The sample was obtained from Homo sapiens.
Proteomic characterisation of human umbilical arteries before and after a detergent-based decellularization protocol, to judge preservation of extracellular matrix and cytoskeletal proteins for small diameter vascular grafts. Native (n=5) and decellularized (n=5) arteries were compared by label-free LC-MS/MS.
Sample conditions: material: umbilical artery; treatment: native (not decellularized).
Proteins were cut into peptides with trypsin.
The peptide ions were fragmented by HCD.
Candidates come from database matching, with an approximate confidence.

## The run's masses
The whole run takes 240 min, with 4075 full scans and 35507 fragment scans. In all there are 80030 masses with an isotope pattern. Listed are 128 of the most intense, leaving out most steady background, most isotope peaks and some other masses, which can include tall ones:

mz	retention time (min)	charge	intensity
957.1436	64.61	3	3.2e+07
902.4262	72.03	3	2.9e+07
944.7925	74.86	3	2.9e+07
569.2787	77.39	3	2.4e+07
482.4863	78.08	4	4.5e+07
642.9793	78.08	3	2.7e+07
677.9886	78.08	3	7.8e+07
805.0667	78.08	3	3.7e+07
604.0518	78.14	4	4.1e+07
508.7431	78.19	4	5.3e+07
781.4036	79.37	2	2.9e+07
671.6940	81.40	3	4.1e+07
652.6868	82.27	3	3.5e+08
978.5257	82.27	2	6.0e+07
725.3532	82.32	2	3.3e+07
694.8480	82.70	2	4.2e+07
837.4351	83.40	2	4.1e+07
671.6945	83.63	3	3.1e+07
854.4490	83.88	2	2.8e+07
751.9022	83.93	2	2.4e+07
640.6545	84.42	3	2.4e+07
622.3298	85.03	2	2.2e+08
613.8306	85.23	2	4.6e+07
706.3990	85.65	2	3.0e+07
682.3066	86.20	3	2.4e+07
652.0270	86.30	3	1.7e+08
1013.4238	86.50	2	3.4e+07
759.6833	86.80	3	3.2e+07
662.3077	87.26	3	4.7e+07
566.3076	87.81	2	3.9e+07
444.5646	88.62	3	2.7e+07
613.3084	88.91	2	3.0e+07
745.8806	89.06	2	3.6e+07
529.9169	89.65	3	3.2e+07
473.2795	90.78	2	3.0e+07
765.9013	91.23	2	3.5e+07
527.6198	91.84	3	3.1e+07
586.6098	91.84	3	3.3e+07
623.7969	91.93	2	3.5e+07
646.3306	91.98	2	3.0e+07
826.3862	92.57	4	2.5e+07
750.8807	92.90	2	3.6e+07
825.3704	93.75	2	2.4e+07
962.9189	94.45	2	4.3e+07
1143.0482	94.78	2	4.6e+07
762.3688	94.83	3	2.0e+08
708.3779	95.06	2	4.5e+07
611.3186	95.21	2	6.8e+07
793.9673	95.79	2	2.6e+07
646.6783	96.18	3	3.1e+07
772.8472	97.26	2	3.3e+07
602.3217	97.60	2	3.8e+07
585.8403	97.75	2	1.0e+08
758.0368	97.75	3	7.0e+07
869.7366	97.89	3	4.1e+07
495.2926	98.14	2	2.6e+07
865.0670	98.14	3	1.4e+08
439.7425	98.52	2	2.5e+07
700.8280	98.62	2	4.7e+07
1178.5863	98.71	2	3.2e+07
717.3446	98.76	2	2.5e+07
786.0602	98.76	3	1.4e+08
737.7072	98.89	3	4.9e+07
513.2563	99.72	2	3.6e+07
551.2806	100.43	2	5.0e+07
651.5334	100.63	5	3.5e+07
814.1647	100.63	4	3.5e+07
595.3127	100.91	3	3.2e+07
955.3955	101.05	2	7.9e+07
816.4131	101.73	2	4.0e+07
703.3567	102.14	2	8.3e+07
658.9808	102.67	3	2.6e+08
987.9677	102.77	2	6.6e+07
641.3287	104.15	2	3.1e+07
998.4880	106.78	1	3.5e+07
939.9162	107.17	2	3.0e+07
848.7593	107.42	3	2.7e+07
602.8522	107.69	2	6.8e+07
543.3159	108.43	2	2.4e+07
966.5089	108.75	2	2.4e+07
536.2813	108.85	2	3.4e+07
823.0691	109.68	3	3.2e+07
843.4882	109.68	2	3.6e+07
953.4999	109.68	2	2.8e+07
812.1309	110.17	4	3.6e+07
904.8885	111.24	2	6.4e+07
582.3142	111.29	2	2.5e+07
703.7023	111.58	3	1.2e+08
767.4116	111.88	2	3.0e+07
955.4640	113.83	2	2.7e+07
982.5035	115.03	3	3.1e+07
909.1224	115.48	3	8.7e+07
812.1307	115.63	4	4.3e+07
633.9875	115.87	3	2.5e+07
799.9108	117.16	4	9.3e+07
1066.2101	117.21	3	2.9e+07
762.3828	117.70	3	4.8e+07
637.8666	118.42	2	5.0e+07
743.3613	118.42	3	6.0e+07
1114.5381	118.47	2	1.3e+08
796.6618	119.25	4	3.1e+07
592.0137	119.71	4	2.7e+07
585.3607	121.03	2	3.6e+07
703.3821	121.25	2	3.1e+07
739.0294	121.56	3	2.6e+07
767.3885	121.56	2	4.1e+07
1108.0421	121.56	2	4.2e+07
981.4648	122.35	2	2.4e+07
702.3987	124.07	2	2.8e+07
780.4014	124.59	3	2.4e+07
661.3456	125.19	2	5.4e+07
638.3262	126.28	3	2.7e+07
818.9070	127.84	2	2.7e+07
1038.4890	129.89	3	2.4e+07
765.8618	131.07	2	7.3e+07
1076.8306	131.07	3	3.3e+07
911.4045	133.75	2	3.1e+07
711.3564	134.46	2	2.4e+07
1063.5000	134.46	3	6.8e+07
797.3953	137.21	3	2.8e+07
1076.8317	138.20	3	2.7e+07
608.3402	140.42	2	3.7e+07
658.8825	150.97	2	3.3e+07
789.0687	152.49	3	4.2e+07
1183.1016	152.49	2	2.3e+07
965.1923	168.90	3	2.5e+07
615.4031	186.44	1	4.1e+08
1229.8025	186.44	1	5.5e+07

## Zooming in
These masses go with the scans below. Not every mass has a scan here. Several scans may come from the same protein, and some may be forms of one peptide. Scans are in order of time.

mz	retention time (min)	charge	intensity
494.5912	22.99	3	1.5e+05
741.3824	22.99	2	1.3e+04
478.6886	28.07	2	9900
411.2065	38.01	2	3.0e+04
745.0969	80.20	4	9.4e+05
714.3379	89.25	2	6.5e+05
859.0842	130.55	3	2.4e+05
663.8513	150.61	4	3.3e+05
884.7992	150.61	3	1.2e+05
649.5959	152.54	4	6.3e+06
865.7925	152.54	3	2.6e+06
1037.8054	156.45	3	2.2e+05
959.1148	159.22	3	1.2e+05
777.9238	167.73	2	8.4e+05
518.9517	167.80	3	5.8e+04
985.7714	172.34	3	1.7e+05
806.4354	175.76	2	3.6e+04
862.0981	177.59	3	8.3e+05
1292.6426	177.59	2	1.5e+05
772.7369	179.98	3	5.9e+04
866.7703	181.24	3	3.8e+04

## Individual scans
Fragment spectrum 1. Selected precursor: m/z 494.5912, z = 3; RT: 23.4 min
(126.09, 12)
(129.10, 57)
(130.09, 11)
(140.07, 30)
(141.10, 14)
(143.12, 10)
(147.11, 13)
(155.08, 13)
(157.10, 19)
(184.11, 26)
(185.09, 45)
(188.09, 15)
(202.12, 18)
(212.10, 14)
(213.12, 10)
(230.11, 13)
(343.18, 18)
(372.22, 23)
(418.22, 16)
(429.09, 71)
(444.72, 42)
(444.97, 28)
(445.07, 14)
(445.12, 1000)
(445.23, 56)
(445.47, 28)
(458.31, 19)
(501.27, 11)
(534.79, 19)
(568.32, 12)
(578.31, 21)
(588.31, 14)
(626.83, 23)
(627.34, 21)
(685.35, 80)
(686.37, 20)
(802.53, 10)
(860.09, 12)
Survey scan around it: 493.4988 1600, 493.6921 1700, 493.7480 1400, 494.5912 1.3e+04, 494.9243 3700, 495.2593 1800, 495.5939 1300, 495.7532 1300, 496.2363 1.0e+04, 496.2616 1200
Peak assignments:
* 147.11 = y1
* 372.22 = y4
* 501.27 = y5
* 588.31 = y6
* 685.35 = y7
* 343.18 = y7++
* 534.79 = y11++
* 578.31 = y12++
* 626.83 = y13++
* 418.22 = y13+++
* 230.11 = b2
* 129.10 = y1-H2O
* 130.09 = y1-NH3
* 212.10 = b2-H2O
* 202.12 = a2
Proposed sequence: QTPSGPTKPSEGPAK
Confidence: good, 90%

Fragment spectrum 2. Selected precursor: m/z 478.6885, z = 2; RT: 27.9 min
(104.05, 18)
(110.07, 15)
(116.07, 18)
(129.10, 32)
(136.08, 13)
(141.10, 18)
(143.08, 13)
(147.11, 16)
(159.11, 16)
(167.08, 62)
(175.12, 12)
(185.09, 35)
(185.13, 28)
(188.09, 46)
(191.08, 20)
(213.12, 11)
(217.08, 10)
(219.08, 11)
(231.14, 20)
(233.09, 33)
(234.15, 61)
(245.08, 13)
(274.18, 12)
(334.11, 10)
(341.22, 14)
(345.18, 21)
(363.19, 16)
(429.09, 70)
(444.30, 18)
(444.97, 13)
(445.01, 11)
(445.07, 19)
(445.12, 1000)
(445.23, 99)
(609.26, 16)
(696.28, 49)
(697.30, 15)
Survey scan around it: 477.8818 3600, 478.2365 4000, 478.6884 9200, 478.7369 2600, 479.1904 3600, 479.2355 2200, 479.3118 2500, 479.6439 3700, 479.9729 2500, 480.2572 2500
Peak assignments:
* 147.11 = y1
* 234.15 = y2
* 363.19 = y3
* 609.26 = y5
* 696.28 = y6
* 129.10 = y1-H2O
* 345.18 = y3-H2O
* 233.09 = a2
* 104.05 = immonium M
Proposed sequence: EMSMDESK
Confidence: good, 90%

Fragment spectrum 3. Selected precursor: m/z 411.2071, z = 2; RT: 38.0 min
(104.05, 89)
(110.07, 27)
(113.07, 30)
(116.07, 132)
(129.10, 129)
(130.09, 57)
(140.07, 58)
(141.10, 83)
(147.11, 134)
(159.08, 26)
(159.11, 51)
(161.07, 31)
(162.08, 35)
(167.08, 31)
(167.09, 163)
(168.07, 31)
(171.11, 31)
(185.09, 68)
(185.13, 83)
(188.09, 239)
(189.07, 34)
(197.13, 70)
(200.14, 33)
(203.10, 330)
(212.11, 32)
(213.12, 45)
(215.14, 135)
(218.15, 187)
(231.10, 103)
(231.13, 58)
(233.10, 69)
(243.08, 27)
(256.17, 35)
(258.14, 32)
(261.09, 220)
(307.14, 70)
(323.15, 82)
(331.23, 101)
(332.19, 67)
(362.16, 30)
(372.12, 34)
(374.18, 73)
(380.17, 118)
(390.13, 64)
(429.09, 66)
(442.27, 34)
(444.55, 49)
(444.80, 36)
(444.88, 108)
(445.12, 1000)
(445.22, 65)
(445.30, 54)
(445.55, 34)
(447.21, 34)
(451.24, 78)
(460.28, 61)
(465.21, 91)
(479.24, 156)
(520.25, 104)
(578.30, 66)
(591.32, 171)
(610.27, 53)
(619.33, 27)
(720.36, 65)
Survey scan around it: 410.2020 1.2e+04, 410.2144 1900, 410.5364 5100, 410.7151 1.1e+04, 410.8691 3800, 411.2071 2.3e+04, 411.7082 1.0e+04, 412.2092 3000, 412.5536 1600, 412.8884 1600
Peak assignments:
* 147.11 = y1
* 218.15 = y2
* 331.23 = y3
* 460.28 = y4
* 591.32 = y5
* 720.36 = y6
* 231.10 = b2
* 129.10 = y1-H2O
* 130.09 = y1-NH3
* 200.14 = y2-H2O
* 442.27 = y4-H2O
* 203.10 = a2
* 372.12 = EME-H2O internal
* 374.18 = MEI internal
* 390.13 = EME internal
* 104.05 = immonium M
Proposed sequence: TEMEIAK
Confidence: firm, 99%

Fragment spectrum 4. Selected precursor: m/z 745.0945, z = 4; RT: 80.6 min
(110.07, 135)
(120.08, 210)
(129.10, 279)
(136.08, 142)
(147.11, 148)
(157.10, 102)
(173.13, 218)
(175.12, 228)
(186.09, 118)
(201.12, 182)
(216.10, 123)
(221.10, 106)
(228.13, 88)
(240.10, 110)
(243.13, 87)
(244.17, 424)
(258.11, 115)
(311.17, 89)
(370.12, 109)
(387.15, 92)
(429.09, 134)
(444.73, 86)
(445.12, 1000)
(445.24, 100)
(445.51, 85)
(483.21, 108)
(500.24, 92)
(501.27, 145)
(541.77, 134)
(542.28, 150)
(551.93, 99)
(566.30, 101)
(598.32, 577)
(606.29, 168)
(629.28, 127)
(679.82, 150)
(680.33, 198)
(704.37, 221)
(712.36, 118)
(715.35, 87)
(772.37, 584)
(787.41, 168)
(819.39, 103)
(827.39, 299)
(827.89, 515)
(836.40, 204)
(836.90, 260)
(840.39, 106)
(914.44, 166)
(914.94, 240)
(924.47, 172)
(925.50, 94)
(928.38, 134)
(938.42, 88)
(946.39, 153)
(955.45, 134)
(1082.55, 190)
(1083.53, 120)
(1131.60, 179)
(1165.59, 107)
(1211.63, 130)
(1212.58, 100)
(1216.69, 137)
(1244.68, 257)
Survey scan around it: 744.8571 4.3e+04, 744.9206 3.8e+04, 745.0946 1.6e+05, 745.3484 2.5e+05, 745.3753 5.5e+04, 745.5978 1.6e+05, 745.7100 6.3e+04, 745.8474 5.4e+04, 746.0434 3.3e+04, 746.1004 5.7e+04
Peak assignments: no assignments
Proposed sequence: not identified

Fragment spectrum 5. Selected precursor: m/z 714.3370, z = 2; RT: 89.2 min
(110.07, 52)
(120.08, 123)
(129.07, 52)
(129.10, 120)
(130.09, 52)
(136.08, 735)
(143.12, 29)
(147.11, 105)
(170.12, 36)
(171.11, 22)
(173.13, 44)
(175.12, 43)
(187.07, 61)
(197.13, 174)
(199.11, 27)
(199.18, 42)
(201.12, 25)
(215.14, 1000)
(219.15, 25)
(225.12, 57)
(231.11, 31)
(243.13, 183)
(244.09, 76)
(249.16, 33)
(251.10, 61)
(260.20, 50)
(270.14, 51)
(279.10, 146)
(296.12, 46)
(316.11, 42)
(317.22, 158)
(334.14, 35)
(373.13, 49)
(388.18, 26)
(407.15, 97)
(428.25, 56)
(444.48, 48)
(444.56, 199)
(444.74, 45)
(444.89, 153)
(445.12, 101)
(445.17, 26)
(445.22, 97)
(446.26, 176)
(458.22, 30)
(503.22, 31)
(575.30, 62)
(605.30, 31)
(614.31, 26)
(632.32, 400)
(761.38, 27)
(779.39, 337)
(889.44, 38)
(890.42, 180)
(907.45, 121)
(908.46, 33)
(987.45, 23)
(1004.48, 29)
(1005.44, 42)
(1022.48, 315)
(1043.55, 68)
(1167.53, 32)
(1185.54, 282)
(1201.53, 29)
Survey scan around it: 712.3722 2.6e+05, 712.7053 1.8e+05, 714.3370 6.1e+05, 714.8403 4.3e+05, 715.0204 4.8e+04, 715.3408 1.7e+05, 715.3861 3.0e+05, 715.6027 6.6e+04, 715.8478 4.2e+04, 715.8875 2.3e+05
Peak assignments:
* 147.11 = y1
* 260.20 = y2
* 317.22 = y3
* 446.26 = y4
* 575.30 = y5
* 632.32 = y6
* 779.39 = y7
* 907.45 = y8
* 1022.48 = y9
* 1185.54 = y10
* 243.13 = b2
* 129.10 = y1-H2O
* 130.09 = y1-NH3
* 428.25 = y4-H2O
* 614.31 = y6-H2O
* 761.38 = y7-H2O
* 889.44 = y8-H2O
* 890.42 = y8-NH3
* 445.22 = y8-H2O++
* 1005.44 = y9-NH3
* 1167.53 = y10-H2O
* 225.12 = b2-H2O
* 388.18 = b3-H2O
* 215.14 = a2
* 143.12 = GL-CO internal
* 171.11 = GL internal
* 187.07 = GE internal
* 244.09 = DQ internal
* 251.10 = YD-CO internal
* 279.10 = YD internal
* 316.11 = GEE internal
* 334.14 = FGE internal
* 373.13 = GEEG internal
* 407.15 = YDQ internal
* 120.08 = immonium F
* 136.08 = immonium Y
Proposed sequence: EIYDQFGEEGLK
Confidence: firm, 99%

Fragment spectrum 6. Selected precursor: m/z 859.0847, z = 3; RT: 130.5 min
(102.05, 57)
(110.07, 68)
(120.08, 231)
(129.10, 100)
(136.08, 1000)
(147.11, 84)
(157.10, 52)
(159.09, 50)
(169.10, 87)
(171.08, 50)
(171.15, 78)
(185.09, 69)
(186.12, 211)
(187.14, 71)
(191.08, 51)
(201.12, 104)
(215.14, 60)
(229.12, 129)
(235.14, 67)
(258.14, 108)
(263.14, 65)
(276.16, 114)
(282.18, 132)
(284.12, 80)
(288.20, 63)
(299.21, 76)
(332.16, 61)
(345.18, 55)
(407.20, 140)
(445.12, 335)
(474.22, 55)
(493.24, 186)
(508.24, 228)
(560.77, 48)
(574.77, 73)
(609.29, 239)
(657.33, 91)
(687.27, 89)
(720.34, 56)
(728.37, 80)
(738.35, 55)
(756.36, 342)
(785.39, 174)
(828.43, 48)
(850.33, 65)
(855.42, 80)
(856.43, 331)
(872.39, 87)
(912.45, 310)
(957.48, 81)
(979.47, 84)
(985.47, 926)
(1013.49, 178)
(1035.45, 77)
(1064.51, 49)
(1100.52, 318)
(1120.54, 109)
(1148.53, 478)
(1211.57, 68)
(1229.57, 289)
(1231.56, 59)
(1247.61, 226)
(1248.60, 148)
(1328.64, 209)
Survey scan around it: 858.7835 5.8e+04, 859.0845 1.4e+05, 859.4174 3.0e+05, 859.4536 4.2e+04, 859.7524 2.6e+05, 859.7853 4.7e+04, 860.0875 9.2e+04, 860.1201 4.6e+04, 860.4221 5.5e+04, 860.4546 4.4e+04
Peak assignments:
* 147.11 = y1
* 276.16 = y2
* 407.20 = y3
* 508.24 = y4
* 609.29 = y5
* 756.36 = y6
* 855.42 = y7
* 912.45 = y8
* 1013.49 = y9
* 1100.52 = y10
* 1229.57 = y11
* 1328.64 = y12
* 299.21 = b2
* 657.33 = b5
* 728.37 = b6
* 785.39 = b7
* 856.43 = b8
* 985.47 = b9
* 493.24 = b9++
* 1148.53 = b10
* 574.77 = b10++
* 1247.61 = b11
* 738.35 = b13++
* 129.10 = y1-H2O
* 258.14 = y2-H2O
* 282.18 = b2-NH3
* 828.43 = a8
* 1120.54 = a10
* 157.10 = GV internal
* 201.12 = VE-CO internal
* 229.12 = VE internal
* 235.14 = YV-CO internal
* 263.14 = YV internal
* 345.18 = STGV internal
* 102.05 = immonium E
* 120.08 = immonium F
* 136.08 = immonium Y
* 159.09 = immonium W
Proposed sequence: IK(+57.02)WGDAGAEYVVESTGVFTTMEK
Confidence: tentative, 40%
Competing matches: (+57.02)-IKWGDAGAEYVVESTGVFTTMEK (speculative, 30%)

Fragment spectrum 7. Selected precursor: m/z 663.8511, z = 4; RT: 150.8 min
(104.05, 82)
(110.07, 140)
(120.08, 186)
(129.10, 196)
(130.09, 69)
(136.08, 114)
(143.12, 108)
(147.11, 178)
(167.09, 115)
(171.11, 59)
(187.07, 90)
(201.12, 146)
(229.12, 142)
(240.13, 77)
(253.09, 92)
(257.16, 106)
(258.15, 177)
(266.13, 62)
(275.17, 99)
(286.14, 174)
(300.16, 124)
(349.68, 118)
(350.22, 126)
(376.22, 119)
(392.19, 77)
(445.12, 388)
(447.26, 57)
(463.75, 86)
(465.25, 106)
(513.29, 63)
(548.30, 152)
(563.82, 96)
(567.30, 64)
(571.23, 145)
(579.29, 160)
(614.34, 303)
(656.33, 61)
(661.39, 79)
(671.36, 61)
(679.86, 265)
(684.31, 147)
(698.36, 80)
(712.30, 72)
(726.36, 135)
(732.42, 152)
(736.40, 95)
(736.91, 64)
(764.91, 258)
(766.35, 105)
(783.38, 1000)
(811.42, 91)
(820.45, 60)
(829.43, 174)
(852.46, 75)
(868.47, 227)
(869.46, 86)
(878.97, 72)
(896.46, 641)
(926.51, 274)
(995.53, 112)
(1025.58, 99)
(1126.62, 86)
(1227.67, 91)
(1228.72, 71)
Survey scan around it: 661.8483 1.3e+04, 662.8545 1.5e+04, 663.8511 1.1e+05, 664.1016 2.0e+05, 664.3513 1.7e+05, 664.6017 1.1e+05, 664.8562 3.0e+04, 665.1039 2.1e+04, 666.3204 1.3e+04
Peak assignments:
* 147.11 = y1
* 275.17 = y2
* 376.22 = y3
* 447.26 = y4
* 548.30 = y5
* 661.39 = y6
* 732.42 = y7
* 926.51 = y8
* 463.75 = y8++
* 1025.58 = y9
* 513.29 = y9++
* 1126.62 = y10
* 563.82 = y10++
* 1227.67 = y11
* 614.34 = y11++
* 679.86 = y12++
* 736.40 = y13++
* 764.91 = y14++
* 829.43 = y15++
* 878.97 = y16++
* 350.22 = b3
* 465.25 = b4
* 579.29 = b5
* 726.36 = b6
* 783.38 = b7
* 392.19 = b7++
* 896.46 = b8
* 995.53 = b9
* 129.10 = y1-H2O
* 130.09 = y1-NH3
* 257.16 = y2-H2O
* 258.15 = y2-NH3
* 766.35 = b7-NH3
* 868.47 = a8
* 143.12 = GI-CO internal
* 171.11 = GI internal
* 187.07 = EG internal
* 201.12 = TV internal
* 229.12 = VE internal
* 253.09 = HD internal
* 266.13 = H(+57.02)A internal
* 286.14 = VEG internal
* 300.16 = EGL internal
* 104.05 = immonium M
* 110.07 = immonium H
* 120.08 = immonium F
Proposed sequence: VIHDNFGIVEGLMTTVH(+57.02)AITATQK
Confidence: good, 90%

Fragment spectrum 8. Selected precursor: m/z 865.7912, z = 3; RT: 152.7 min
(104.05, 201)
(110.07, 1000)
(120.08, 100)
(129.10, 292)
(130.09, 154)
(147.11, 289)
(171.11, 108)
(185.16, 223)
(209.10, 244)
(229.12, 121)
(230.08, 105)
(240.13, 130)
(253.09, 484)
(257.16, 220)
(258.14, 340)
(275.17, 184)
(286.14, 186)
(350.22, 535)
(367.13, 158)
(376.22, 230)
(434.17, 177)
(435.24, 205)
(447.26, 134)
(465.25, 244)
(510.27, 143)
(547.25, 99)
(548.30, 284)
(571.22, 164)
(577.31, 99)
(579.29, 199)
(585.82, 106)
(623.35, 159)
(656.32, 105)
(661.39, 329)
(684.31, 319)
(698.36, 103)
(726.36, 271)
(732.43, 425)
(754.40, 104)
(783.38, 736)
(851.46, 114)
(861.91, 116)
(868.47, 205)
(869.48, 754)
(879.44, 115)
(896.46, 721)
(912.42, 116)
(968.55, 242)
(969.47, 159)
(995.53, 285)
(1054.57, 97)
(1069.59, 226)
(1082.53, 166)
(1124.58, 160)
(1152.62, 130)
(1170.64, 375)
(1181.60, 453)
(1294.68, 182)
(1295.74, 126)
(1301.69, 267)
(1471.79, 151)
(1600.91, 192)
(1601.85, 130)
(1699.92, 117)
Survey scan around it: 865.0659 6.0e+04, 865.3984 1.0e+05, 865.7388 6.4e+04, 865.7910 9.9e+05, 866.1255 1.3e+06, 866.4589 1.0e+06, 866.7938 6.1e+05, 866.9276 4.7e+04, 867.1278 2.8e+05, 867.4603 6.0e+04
Compared with scan 7, the neutral mass is about 57.02 Da lighter. Recurring here: scan 7's b9, y1, y2, y3, y4, y5, y6 and y7. Shifted by that mass, divided by the ion's charge: that scan's y8 to 869.48, y8++ to 435.24, y9 to 968.55, y10 to 1069.59, y11 to 1170.64.
Peak assignments:
* 147.11 = y1
* 275.17 = y2
* 376.22 = y3
* 447.26 = y4
* 548.30 = y5
* 661.39 = y6
* 732.43 = y7
* 869.48 = y8
* 435.24 = y8++
* 968.55 = y9
* 1069.59 = y10
* 1170.64 = y11
* 585.82 = y11++
* 1301.69 = y12
* 1471.79 = y14
* 1699.92 = y16
* 350.22 = b3
* 465.25 = b4
* 579.29 = b5
* 726.36 = b6
* 783.38 = b7
* 896.46 = b8
* 995.53 = b9
* 1124.58 = b10
* 1181.60 = b11
* 1294.68 = b12
* 129.10 = y1-H2O
* 130.09 = y1-NH3
* 257.16 = y2-H2O
* 258.14 = y2-NH3
* 577.31 = y11-NH3++
* 879.44 = b8-NH3
* 185.16 = a2
* 698.36 = a6
* 868.47 = a8
* 171.11 = GI internal
* 209.10 = HA internal
* 229.12 = VE internal
* 230.08 = DN internal
* 253.09 = HD internal
* 286.14 = VEG internal
* 367.13 = HDN internal
* 434.17 = DNFG internal
* 104.05 = immonium M
* 110.07 = immonium H
* 120.08 = immonium F
Proposed sequence: VIHDNFGIVEGLMTTVHAITATQK
Confidence: firm, 99%

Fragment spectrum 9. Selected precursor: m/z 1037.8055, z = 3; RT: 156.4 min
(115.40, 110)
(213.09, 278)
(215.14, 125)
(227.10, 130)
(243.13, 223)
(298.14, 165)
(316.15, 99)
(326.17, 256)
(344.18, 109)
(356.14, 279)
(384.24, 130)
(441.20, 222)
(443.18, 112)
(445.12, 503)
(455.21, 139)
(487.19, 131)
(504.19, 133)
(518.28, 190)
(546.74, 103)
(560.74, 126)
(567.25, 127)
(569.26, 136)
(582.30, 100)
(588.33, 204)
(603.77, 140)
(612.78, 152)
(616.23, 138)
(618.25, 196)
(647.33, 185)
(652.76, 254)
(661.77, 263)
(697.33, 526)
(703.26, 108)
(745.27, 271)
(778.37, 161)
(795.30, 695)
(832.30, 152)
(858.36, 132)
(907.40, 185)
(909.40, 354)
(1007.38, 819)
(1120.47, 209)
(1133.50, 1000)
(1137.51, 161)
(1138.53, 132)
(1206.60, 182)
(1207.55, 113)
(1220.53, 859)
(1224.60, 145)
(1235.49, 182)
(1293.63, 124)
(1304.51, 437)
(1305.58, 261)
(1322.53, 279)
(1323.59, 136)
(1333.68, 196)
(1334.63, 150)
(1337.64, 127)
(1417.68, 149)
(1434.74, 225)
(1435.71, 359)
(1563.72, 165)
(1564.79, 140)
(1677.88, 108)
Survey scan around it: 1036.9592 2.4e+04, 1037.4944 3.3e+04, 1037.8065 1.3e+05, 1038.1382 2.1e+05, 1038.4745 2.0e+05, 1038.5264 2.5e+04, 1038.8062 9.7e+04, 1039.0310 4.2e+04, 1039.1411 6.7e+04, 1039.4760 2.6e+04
Peak assignments:
* 518.28 = y4
* 647.33 = y5
* 778.37 = y6
* 907.40 = y7
* 1133.50 = y9
* 567.25 = y9++
* 1220.53 = y10
* 1563.72 = y13
* 384.24 = b3
* 795.30 = b6
* 1007.38 = b8
* 504.19 = b8++
* 1120.47 = b9
* 560.74 = b9++
* 1235.49 = b10
* 618.25 = b10++
* 1322.53 = b11
* 661.77 = b11++
* 1207.55 = y21-H2O++
* 582.30 = b5-H3PO4
* 697.33 = b6-H3PO4
* 909.40 = b8-H3PO4
* 455.21 = b8-H3PO4++
* 1137.51 = b10-H3PO4
* 569.26 = b10-H3PO4++
* 1304.51 = b11-H2O
* 612.78 = b11-H3PO4++
* 652.76 = b11-H2O++
* 1337.64 = b12-H3PO4
* 213.09 = DP internal
* 215.14 = TL internal
* 227.10 = PE internal
* 243.13 = LE internal
* 298.14 = IDS-H2O internal
* 316.15 = IDS internal
* 326.17 = PDI internal
* 344.18 = LET internal
* 356.14 = PEE internal
* 441.20 = DPDI internal
* 443.18 = SPEE internal
* 487.19 = PEEM internal
* 616.23 = PEEME internal
* 745.27 = PEEMEE internal
Proposed sequence: RQVS(+79.97)EDPDIDSLLETLSPEEMEELEK
Confidence: good, 95%

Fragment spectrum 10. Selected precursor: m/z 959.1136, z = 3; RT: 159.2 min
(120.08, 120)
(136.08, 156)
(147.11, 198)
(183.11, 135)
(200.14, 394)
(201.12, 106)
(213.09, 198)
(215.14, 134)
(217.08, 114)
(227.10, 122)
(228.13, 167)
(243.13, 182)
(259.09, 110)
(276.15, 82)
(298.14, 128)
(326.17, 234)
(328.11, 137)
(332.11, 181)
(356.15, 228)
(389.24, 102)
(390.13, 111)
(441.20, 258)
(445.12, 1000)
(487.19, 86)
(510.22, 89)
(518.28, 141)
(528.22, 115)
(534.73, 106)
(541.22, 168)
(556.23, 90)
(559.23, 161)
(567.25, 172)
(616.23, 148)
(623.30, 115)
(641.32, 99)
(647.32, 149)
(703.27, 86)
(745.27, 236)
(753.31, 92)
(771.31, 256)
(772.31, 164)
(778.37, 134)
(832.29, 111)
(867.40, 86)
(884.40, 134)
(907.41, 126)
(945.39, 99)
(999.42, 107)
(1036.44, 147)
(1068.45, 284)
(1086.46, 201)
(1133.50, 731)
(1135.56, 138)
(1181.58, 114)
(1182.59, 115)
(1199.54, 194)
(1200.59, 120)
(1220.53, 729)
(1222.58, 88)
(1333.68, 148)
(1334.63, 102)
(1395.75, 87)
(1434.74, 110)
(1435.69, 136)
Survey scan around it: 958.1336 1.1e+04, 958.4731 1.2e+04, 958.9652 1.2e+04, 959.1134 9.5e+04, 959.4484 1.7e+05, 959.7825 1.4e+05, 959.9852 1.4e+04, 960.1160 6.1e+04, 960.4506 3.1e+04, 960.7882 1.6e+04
Relative to scan 9, the neutral mass is about 236.08 Da lighter. The peaks in common include that scan's y4, y5, y6, y7, y9, y9++ and y10. Moved by the same mass: that scan's b6 to 559.23 (b5 here), b8 to 771.31 (b7 here), b9 to 884.40 (b8 here), b10 to 999.42 (b9 here), b11 to 1086.46 (b10 here).
Peak assignments:
* 147.11 = y1
* 276.15 = y2
* 389.24 = y3
* 518.28 = y4
* 647.32 = y5
* 778.37 = y6
* 907.41 = y7
* 1036.44 = y8
* 1133.50 = y9
* 567.25 = y9++
* 1220.53 = y10
* 228.13 = b2
* 559.23 = b5
* 771.31 = b7
* 884.40 = b8
* 999.42 = b9
* 1086.46 = b10
* 1199.54 = b11
* 298.14 = b3-NH3
* 541.22 = b5-H2O
* 753.31 = b7-H2O
* 1068.45 = b10-H2O
* 200.14 = a2
* 183.11 = SL-H2O internal
* 201.12 = SL internal
* 213.09 = DP internal
* 215.14 = TL internal
* 217.08 = SE internal
* 227.10 = PE internal
* 243.13 = LE internal
* 259.09 = EE internal
* 326.17 = PDI internal
* 328.11 = DPD internal
* 332.11 = SED internal
* 356.15 = PEE internal
* 390.13 = EEM internal
* 441.20 = DPDI internal
* 616.23 = PEEME internal
* 641.32 = PDIDSL internal
* 745.27 = PEEMEE internal
Proposed sequence: QVSEDPDIDSLLETLSPEEMEELEK
Confidence: firm, 99%

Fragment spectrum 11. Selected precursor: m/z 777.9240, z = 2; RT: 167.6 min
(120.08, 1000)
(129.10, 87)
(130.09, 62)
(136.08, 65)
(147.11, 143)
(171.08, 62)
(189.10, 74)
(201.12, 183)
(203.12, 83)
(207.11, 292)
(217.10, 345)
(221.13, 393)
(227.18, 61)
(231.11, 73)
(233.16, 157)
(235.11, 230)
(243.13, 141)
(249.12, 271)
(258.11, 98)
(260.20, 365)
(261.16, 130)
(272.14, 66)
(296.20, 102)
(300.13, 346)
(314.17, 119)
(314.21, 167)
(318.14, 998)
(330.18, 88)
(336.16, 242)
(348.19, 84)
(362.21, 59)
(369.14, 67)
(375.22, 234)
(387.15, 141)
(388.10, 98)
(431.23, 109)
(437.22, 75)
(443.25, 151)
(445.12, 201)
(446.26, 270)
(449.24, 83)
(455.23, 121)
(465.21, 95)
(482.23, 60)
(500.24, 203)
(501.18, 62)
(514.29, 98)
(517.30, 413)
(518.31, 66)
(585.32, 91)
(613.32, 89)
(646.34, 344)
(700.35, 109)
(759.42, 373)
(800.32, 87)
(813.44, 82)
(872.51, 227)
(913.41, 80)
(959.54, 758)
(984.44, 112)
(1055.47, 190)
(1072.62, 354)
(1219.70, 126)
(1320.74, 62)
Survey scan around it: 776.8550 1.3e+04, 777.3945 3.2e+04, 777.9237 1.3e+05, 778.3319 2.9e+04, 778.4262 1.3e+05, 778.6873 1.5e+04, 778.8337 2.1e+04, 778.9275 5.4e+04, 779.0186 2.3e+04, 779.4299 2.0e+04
Peak assignments:
* 147.11 = y1
* 260.20 = y2
* 375.22 = y3
* 446.26 = y4
* 517.30 = y5
* 646.34 = y6
* 759.42 = y7
* 872.51 = y8
* 959.54 = y9
* 1072.62 = y10
* 1219.70 = y11
* 1320.74 = y12
* 235.11 = b2
* 336.16 = b3
* 129.10 = y1-H2O
* 130.09 = y1-NH3
* 217.10 = b2-H2O
* 318.14 = b3-H2O
* 465.21 = b4-H2O
* 207.11 = a2
* 201.12 = LS internal
* 221.13 = TF-CO internal
* 227.18 = LL internal
* 231.11 = TF-H2O internal
* 233.16 = FL-CO internal
* 243.13 = LE internal
* 249.12 = TF internal
* 258.11 = AAD internal
* 261.16 = FL internal
* 296.20 = LSL-H2O internal
* 314.17 = LEA internal
* 314.21 = LSL internal
* 330.18 = FLS-H2O internal
* 348.19 = FLS internal
* 362.21 = TFL internal
* 387.15 = EAAD internal
* 443.25 = SLLE internal
* 449.24 = STFL internal
* 120.08 = immonium F
Proposed sequence: FSTFLSLLEAADLK
Confidence: firm, 99%

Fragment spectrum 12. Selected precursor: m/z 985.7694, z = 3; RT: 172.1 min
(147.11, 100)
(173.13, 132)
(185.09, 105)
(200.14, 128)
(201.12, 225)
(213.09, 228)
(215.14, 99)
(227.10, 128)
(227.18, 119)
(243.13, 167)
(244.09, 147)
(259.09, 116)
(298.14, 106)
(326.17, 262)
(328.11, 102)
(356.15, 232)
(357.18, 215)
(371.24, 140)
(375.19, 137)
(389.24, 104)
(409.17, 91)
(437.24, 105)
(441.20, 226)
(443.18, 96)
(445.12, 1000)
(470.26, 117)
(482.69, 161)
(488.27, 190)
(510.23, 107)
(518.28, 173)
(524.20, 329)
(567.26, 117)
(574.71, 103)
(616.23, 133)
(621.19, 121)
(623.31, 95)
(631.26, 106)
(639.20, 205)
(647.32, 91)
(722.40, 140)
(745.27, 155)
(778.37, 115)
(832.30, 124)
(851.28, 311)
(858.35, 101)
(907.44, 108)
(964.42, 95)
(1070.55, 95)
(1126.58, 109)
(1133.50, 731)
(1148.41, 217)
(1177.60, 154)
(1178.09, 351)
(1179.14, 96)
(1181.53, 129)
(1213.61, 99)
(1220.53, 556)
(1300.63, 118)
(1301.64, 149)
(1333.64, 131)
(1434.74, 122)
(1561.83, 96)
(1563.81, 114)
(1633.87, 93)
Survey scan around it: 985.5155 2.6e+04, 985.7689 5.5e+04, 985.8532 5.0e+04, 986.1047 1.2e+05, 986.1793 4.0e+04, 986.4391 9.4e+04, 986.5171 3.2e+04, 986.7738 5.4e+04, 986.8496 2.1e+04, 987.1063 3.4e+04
Against scan 10, the neutral mass is about 79.97 Da heavier. The peaks in common include that scan's y1, y3, y4, y5, y6, y9, y9++ and y10. Shifted by that mass: that scan's b5 to 639.20, b7 to 851.28.
Peak assignments:
* 147.11 = y1
* 389.24 = y3
* 518.28 = y4
* 647.32 = y5
* 778.37 = y6
* 1133.50 = y9
* 567.26 = y9++
* 1220.53 = y10
* 1333.64 = y11
* 639.20 = b5
* 851.28 = b7
* 621.19 = b5-H2O
* 1148.41 = b10-H2O
* 1181.53 = b11-H3PO4
* 200.14 = a2
* 326.17 = PDI internal
* 328.11 = DPD internal
* 356.15 = PEE internal
* 441.20 = DPDI internal
* 443.18 = SPEE internal
* 616.23 = PEEME internal
* 745.27 = PEEMEE internal
Proposed sequence: QVS(+79.97)EDPDIDSLLETLSPEEMEELEK
Confidence: fair, 70%

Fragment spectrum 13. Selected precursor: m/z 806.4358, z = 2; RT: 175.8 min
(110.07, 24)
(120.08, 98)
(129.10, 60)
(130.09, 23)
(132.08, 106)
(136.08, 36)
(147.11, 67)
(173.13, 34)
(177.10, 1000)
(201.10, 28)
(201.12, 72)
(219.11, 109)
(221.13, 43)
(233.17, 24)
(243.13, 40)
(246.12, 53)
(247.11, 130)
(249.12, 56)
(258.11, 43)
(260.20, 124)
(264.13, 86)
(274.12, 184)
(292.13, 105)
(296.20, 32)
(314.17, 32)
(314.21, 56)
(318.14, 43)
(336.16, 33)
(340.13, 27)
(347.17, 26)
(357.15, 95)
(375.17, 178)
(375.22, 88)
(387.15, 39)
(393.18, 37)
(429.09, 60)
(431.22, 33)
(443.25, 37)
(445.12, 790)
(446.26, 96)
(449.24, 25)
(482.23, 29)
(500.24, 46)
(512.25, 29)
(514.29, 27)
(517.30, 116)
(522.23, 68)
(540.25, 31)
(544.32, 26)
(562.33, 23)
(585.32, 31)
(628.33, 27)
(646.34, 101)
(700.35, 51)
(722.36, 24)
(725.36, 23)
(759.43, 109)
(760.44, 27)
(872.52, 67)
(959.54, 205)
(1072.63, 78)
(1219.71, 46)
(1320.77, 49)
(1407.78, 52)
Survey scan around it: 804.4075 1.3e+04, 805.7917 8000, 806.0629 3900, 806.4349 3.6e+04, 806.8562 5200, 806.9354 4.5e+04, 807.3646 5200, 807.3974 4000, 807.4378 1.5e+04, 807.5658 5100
Relative to scan 11, the neutral mass is about 57.02 Da heavier. Shared peaks include scan 11's y4, y5, y6, y7, y8, y9, y10 and y11. Shifted by that mass: scan 11's b2 to 292.13, b3 to 393.18.
Peak assignments:
* 147.11 = y1
* 260.20 = y2
* 375.22 = y3
* 446.26 = y4
* 517.30 = y5
* 646.34 = y6
* 759.43 = y7
* 872.52 = y8
* 959.54 = y9
* 1072.63 = y10
* 1219.71 = y11
* 1407.78 = y13
* 292.13 = b2
* 393.18 = b3
* 540.25 = b4
* 129.10 = y1-H2O
* 130.09 = y1-NH3
* 628.33 = y6-H2O
* 274.12 = b2-H2O
* 375.17 = b3-H2O
* 522.23 = b4-H2O
* 722.36 = b6-H2O
* 177.10 = a1
* 264.13 = a2
* 512.25 = a4
* 173.13 = LS-CO internal
* 201.12 = LS internal
* 221.13 = TF-CO internal
* 243.13 = LE internal
* 249.12 = TF internal
* 258.11 = AAD internal
* 296.20 = LSL-H2O internal
* 314.17 = LEA internal
* 314.21 = LSL internal
* 318.14 = STF-H2O internal
* 336.16 = STF internal
* 387.15 = EAAD internal
* 443.25 = SLLE internal
* 449.24 = STFL internal
* 120.08 = immonium F
Proposed sequence: (+57.02)-FSTFLSLLEAADLK
Confidence: good, 90%

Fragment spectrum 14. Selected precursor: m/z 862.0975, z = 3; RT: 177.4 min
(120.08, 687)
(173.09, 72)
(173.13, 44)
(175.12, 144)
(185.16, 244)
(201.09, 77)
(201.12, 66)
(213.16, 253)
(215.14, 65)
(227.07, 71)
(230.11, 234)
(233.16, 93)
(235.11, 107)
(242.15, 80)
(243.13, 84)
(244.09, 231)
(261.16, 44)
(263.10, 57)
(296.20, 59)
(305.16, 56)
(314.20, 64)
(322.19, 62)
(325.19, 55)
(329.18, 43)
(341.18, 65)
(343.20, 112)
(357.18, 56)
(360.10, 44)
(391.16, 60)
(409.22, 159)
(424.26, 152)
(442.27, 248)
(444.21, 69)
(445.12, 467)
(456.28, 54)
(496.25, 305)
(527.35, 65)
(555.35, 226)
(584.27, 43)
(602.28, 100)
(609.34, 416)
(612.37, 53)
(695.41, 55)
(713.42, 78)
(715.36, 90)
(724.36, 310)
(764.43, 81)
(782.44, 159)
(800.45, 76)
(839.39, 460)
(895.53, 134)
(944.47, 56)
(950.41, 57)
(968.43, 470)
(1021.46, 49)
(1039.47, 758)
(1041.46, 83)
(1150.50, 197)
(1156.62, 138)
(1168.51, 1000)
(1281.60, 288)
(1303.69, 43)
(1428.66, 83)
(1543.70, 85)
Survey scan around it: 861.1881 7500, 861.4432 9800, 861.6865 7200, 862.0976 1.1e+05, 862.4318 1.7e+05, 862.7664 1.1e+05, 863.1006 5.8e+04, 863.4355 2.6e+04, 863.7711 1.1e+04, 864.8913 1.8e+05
Peak assignments:
* 175.12 = y1
* 322.19 = y2
* 409.22 = y3
* 496.25 = y4
* 609.34 = y5
* 724.36 = y6
* 839.39 = y7
* 968.43 = y8
* 1039.47 = y9
* 1168.51 = y10
* 1281.60 = y11
* 1428.66 = y12
* 1543.70 = y13
* 213.16 = b2
* 314.20 = b3
* 442.27 = b4
* 555.35 = b5
* 612.37 = b6
* 713.42 = b7
* 800.45 = b8
* 1156.62 = b11
* 1303.69 = b12
* 305.16 = y2-NH3
* 950.41 = y8-H2O
* 1021.46 = y9-H2O
* 1150.50 = y10-H2O
* 296.20 = b3-H2O
* 424.26 = b4-H2O
* 695.41 = b7-H2O
* 782.44 = b8-H2O
* 895.53 = b9-H2O
* 185.16 = a2
* 527.35 = a5
* 173.09 = EA-CO internal
* 173.13 = SI-CO internal
* 201.09 = EA internal
* 201.12 = SI internal
* 215.14 = LT internal
* 230.11 = TQ internal
* 233.16 = FI-CO internal
* 235.11 = SF internal
* 242.15 = QI internal
* 243.13 = IE internal
* 244.09 = QD internal
* 261.16 = FI internal
* 263.10 = DF internal
* 325.19 = LTQ-H2O internal
* 329.18 = SIQ internal
* 343.20 = LTQ internal
* 357.18 = IQD internal
* 360.10 = EDD internal
* 444.21 = SIQD internal
* 456.28 = LTQI internal
* 120.08 = immonium F
Proposed sequence: VLTQIGTSIQDFIEAEDDLSSFR
Confidence: firm, 99%

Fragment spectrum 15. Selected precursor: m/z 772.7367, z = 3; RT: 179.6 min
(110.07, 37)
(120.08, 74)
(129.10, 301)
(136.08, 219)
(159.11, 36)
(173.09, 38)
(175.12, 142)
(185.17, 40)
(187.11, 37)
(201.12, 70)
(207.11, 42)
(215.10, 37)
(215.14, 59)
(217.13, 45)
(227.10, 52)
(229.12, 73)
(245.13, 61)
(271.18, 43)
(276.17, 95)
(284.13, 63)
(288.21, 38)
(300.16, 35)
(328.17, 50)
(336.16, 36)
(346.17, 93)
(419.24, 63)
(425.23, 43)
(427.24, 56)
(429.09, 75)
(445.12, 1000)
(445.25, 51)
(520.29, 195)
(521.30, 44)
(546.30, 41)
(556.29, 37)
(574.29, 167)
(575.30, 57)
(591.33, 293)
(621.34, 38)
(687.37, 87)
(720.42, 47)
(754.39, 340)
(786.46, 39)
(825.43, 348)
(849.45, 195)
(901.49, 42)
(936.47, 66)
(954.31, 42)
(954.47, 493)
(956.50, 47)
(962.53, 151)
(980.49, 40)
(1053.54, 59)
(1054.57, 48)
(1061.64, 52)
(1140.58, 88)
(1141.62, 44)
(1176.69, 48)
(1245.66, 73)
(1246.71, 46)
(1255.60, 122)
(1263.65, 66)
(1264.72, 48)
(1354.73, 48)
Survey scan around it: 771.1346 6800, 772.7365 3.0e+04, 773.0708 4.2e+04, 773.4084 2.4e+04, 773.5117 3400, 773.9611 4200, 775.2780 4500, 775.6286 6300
Peak assignments:
* 175.12 = y1
* 288.21 = y2
* 419.24 = y3
* 591.33 = y5
* 754.39 = y6
* 825.43 = y7
* 954.47 = y8
* 1053.54 = y9
* 1140.58 = y10
* 1255.60 = y11
* 276.17 = b2
* 520.29 = b4
* 621.34 = b5
* 720.42 = b6
* 849.45 = b7
* 425.23 = b7++
* 962.53 = b8
* 1263.65 = b11
* 271.18 = y2-NH3
* 936.47 = y8-H2O
* 1245.66 = b11-H2O
* 159.11 = SV-CO internal
* 173.09 = AT internal
* 187.11 = SV internal
* 201.12 = TV internal
* 215.10 = VD internal
* 217.13 = PF-CO internal
* 229.12 = VE internal
* 245.13 = PF internal
* 300.16 = VEA internal
* 328.17 = PFT-H2O internal
* 336.16 = YAT internal
* 346.17 = PFT internal
* 445.25 = PFTV internal
* 574.29 = PFTVE internal
* 687.37 = PFTVEI internal
* 120.08 = immonium F
* 136.08 = immonium Y
Proposed sequence: FKPFTVEIVDSVEAYATMLR
Confidence: firm, 99%

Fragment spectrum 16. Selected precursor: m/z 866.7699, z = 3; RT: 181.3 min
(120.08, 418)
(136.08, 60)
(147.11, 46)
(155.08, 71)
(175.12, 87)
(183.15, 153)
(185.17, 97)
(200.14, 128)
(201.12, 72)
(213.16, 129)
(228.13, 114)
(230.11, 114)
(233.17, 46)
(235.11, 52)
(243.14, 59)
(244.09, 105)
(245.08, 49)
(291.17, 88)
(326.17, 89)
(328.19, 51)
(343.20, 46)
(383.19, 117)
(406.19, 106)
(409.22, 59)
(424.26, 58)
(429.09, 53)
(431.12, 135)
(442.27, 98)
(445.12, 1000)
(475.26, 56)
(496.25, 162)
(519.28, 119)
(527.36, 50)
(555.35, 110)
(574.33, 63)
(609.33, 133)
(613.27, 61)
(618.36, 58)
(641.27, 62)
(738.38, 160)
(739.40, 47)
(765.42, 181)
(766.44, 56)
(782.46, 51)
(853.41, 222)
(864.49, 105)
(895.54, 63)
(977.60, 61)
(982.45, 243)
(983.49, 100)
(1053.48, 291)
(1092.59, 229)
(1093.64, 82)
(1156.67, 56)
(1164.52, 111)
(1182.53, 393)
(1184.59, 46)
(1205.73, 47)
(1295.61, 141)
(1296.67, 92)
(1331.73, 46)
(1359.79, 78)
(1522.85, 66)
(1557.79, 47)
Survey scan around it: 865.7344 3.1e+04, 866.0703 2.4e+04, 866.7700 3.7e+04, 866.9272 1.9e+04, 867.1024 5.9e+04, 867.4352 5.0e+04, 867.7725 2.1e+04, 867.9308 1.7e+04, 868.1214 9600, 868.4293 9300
Peak assignments: no assignments
Proposed sequence: no reliable match

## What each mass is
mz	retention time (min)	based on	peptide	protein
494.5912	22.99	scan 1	QTPSGPTKPSEGPAK	LMOD1
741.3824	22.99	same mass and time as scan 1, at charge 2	QTPSGPTKPSEGPAK	LMOD1
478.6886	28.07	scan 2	EMSMDESK	LMOD1
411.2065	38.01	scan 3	TEMEIAK	LMOD1
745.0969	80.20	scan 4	no label	-
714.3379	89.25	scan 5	EIYDQFGEEGLK	DNAJB4
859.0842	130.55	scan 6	IK(+57.02)WGDAGAEYVVESTGVFTTMEK (only a guess)	GAPDH, if the peptide is right
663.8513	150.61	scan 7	VIHDNFGIVEGLMTTVH(+57.02)AITATQK	GAPDH
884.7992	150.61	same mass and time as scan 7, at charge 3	VIHDNFGIVEGLMTTVH(+57.02)AITATQK	GAPDH
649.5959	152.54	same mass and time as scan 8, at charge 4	VIHDNFGIVEGLMTTVHAITATQK	GAPDH
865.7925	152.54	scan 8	VIHDNFGIVEGLMTTVHAITATQK	GAPDH
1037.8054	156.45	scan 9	RQVS(+79.97)EDPDIDSLLETLSPEEMEELEK	LMOD1
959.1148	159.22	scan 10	QVSEDPDIDSLLETLSPEEMEELEK	LMOD1
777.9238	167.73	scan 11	FSTFLSLLEAADLK	POSTN
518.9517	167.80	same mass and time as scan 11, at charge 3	FSTFLSLLEAADLK	POSTN
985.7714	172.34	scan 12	QVS(+79.97)EDPDIDSLLETLSPEEMEELEK (uncertain)	LMOD1, if the peptide is right
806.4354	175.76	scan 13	(+57.02)-FSTFLSLLEAADLK	POSTN
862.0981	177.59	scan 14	VLTQIGTSIQDFIEAEDDLSSFR	POSTN
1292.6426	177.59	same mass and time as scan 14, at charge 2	VLTQIGTSIQDFIEAEDDLSSFR	POSTN
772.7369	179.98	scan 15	FKPFTVEIVDSVEAYATMLR	PGM1
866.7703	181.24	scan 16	no label	-

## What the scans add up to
- Scans 1, 2, 3, 9 and 10: 5 peptides of Leiomodin-1 (LMOD1, P29536). These scans cover residues 9-34, 83-90, 294-308 and 433-439 of its 600 residues. Scan 12 may belong here too.
- Scans 11, 13 and 14: 2 peptides of Periostin (POSTN, Q15063). These scans cover residues 229-251 and 509-522 of its 836 residues.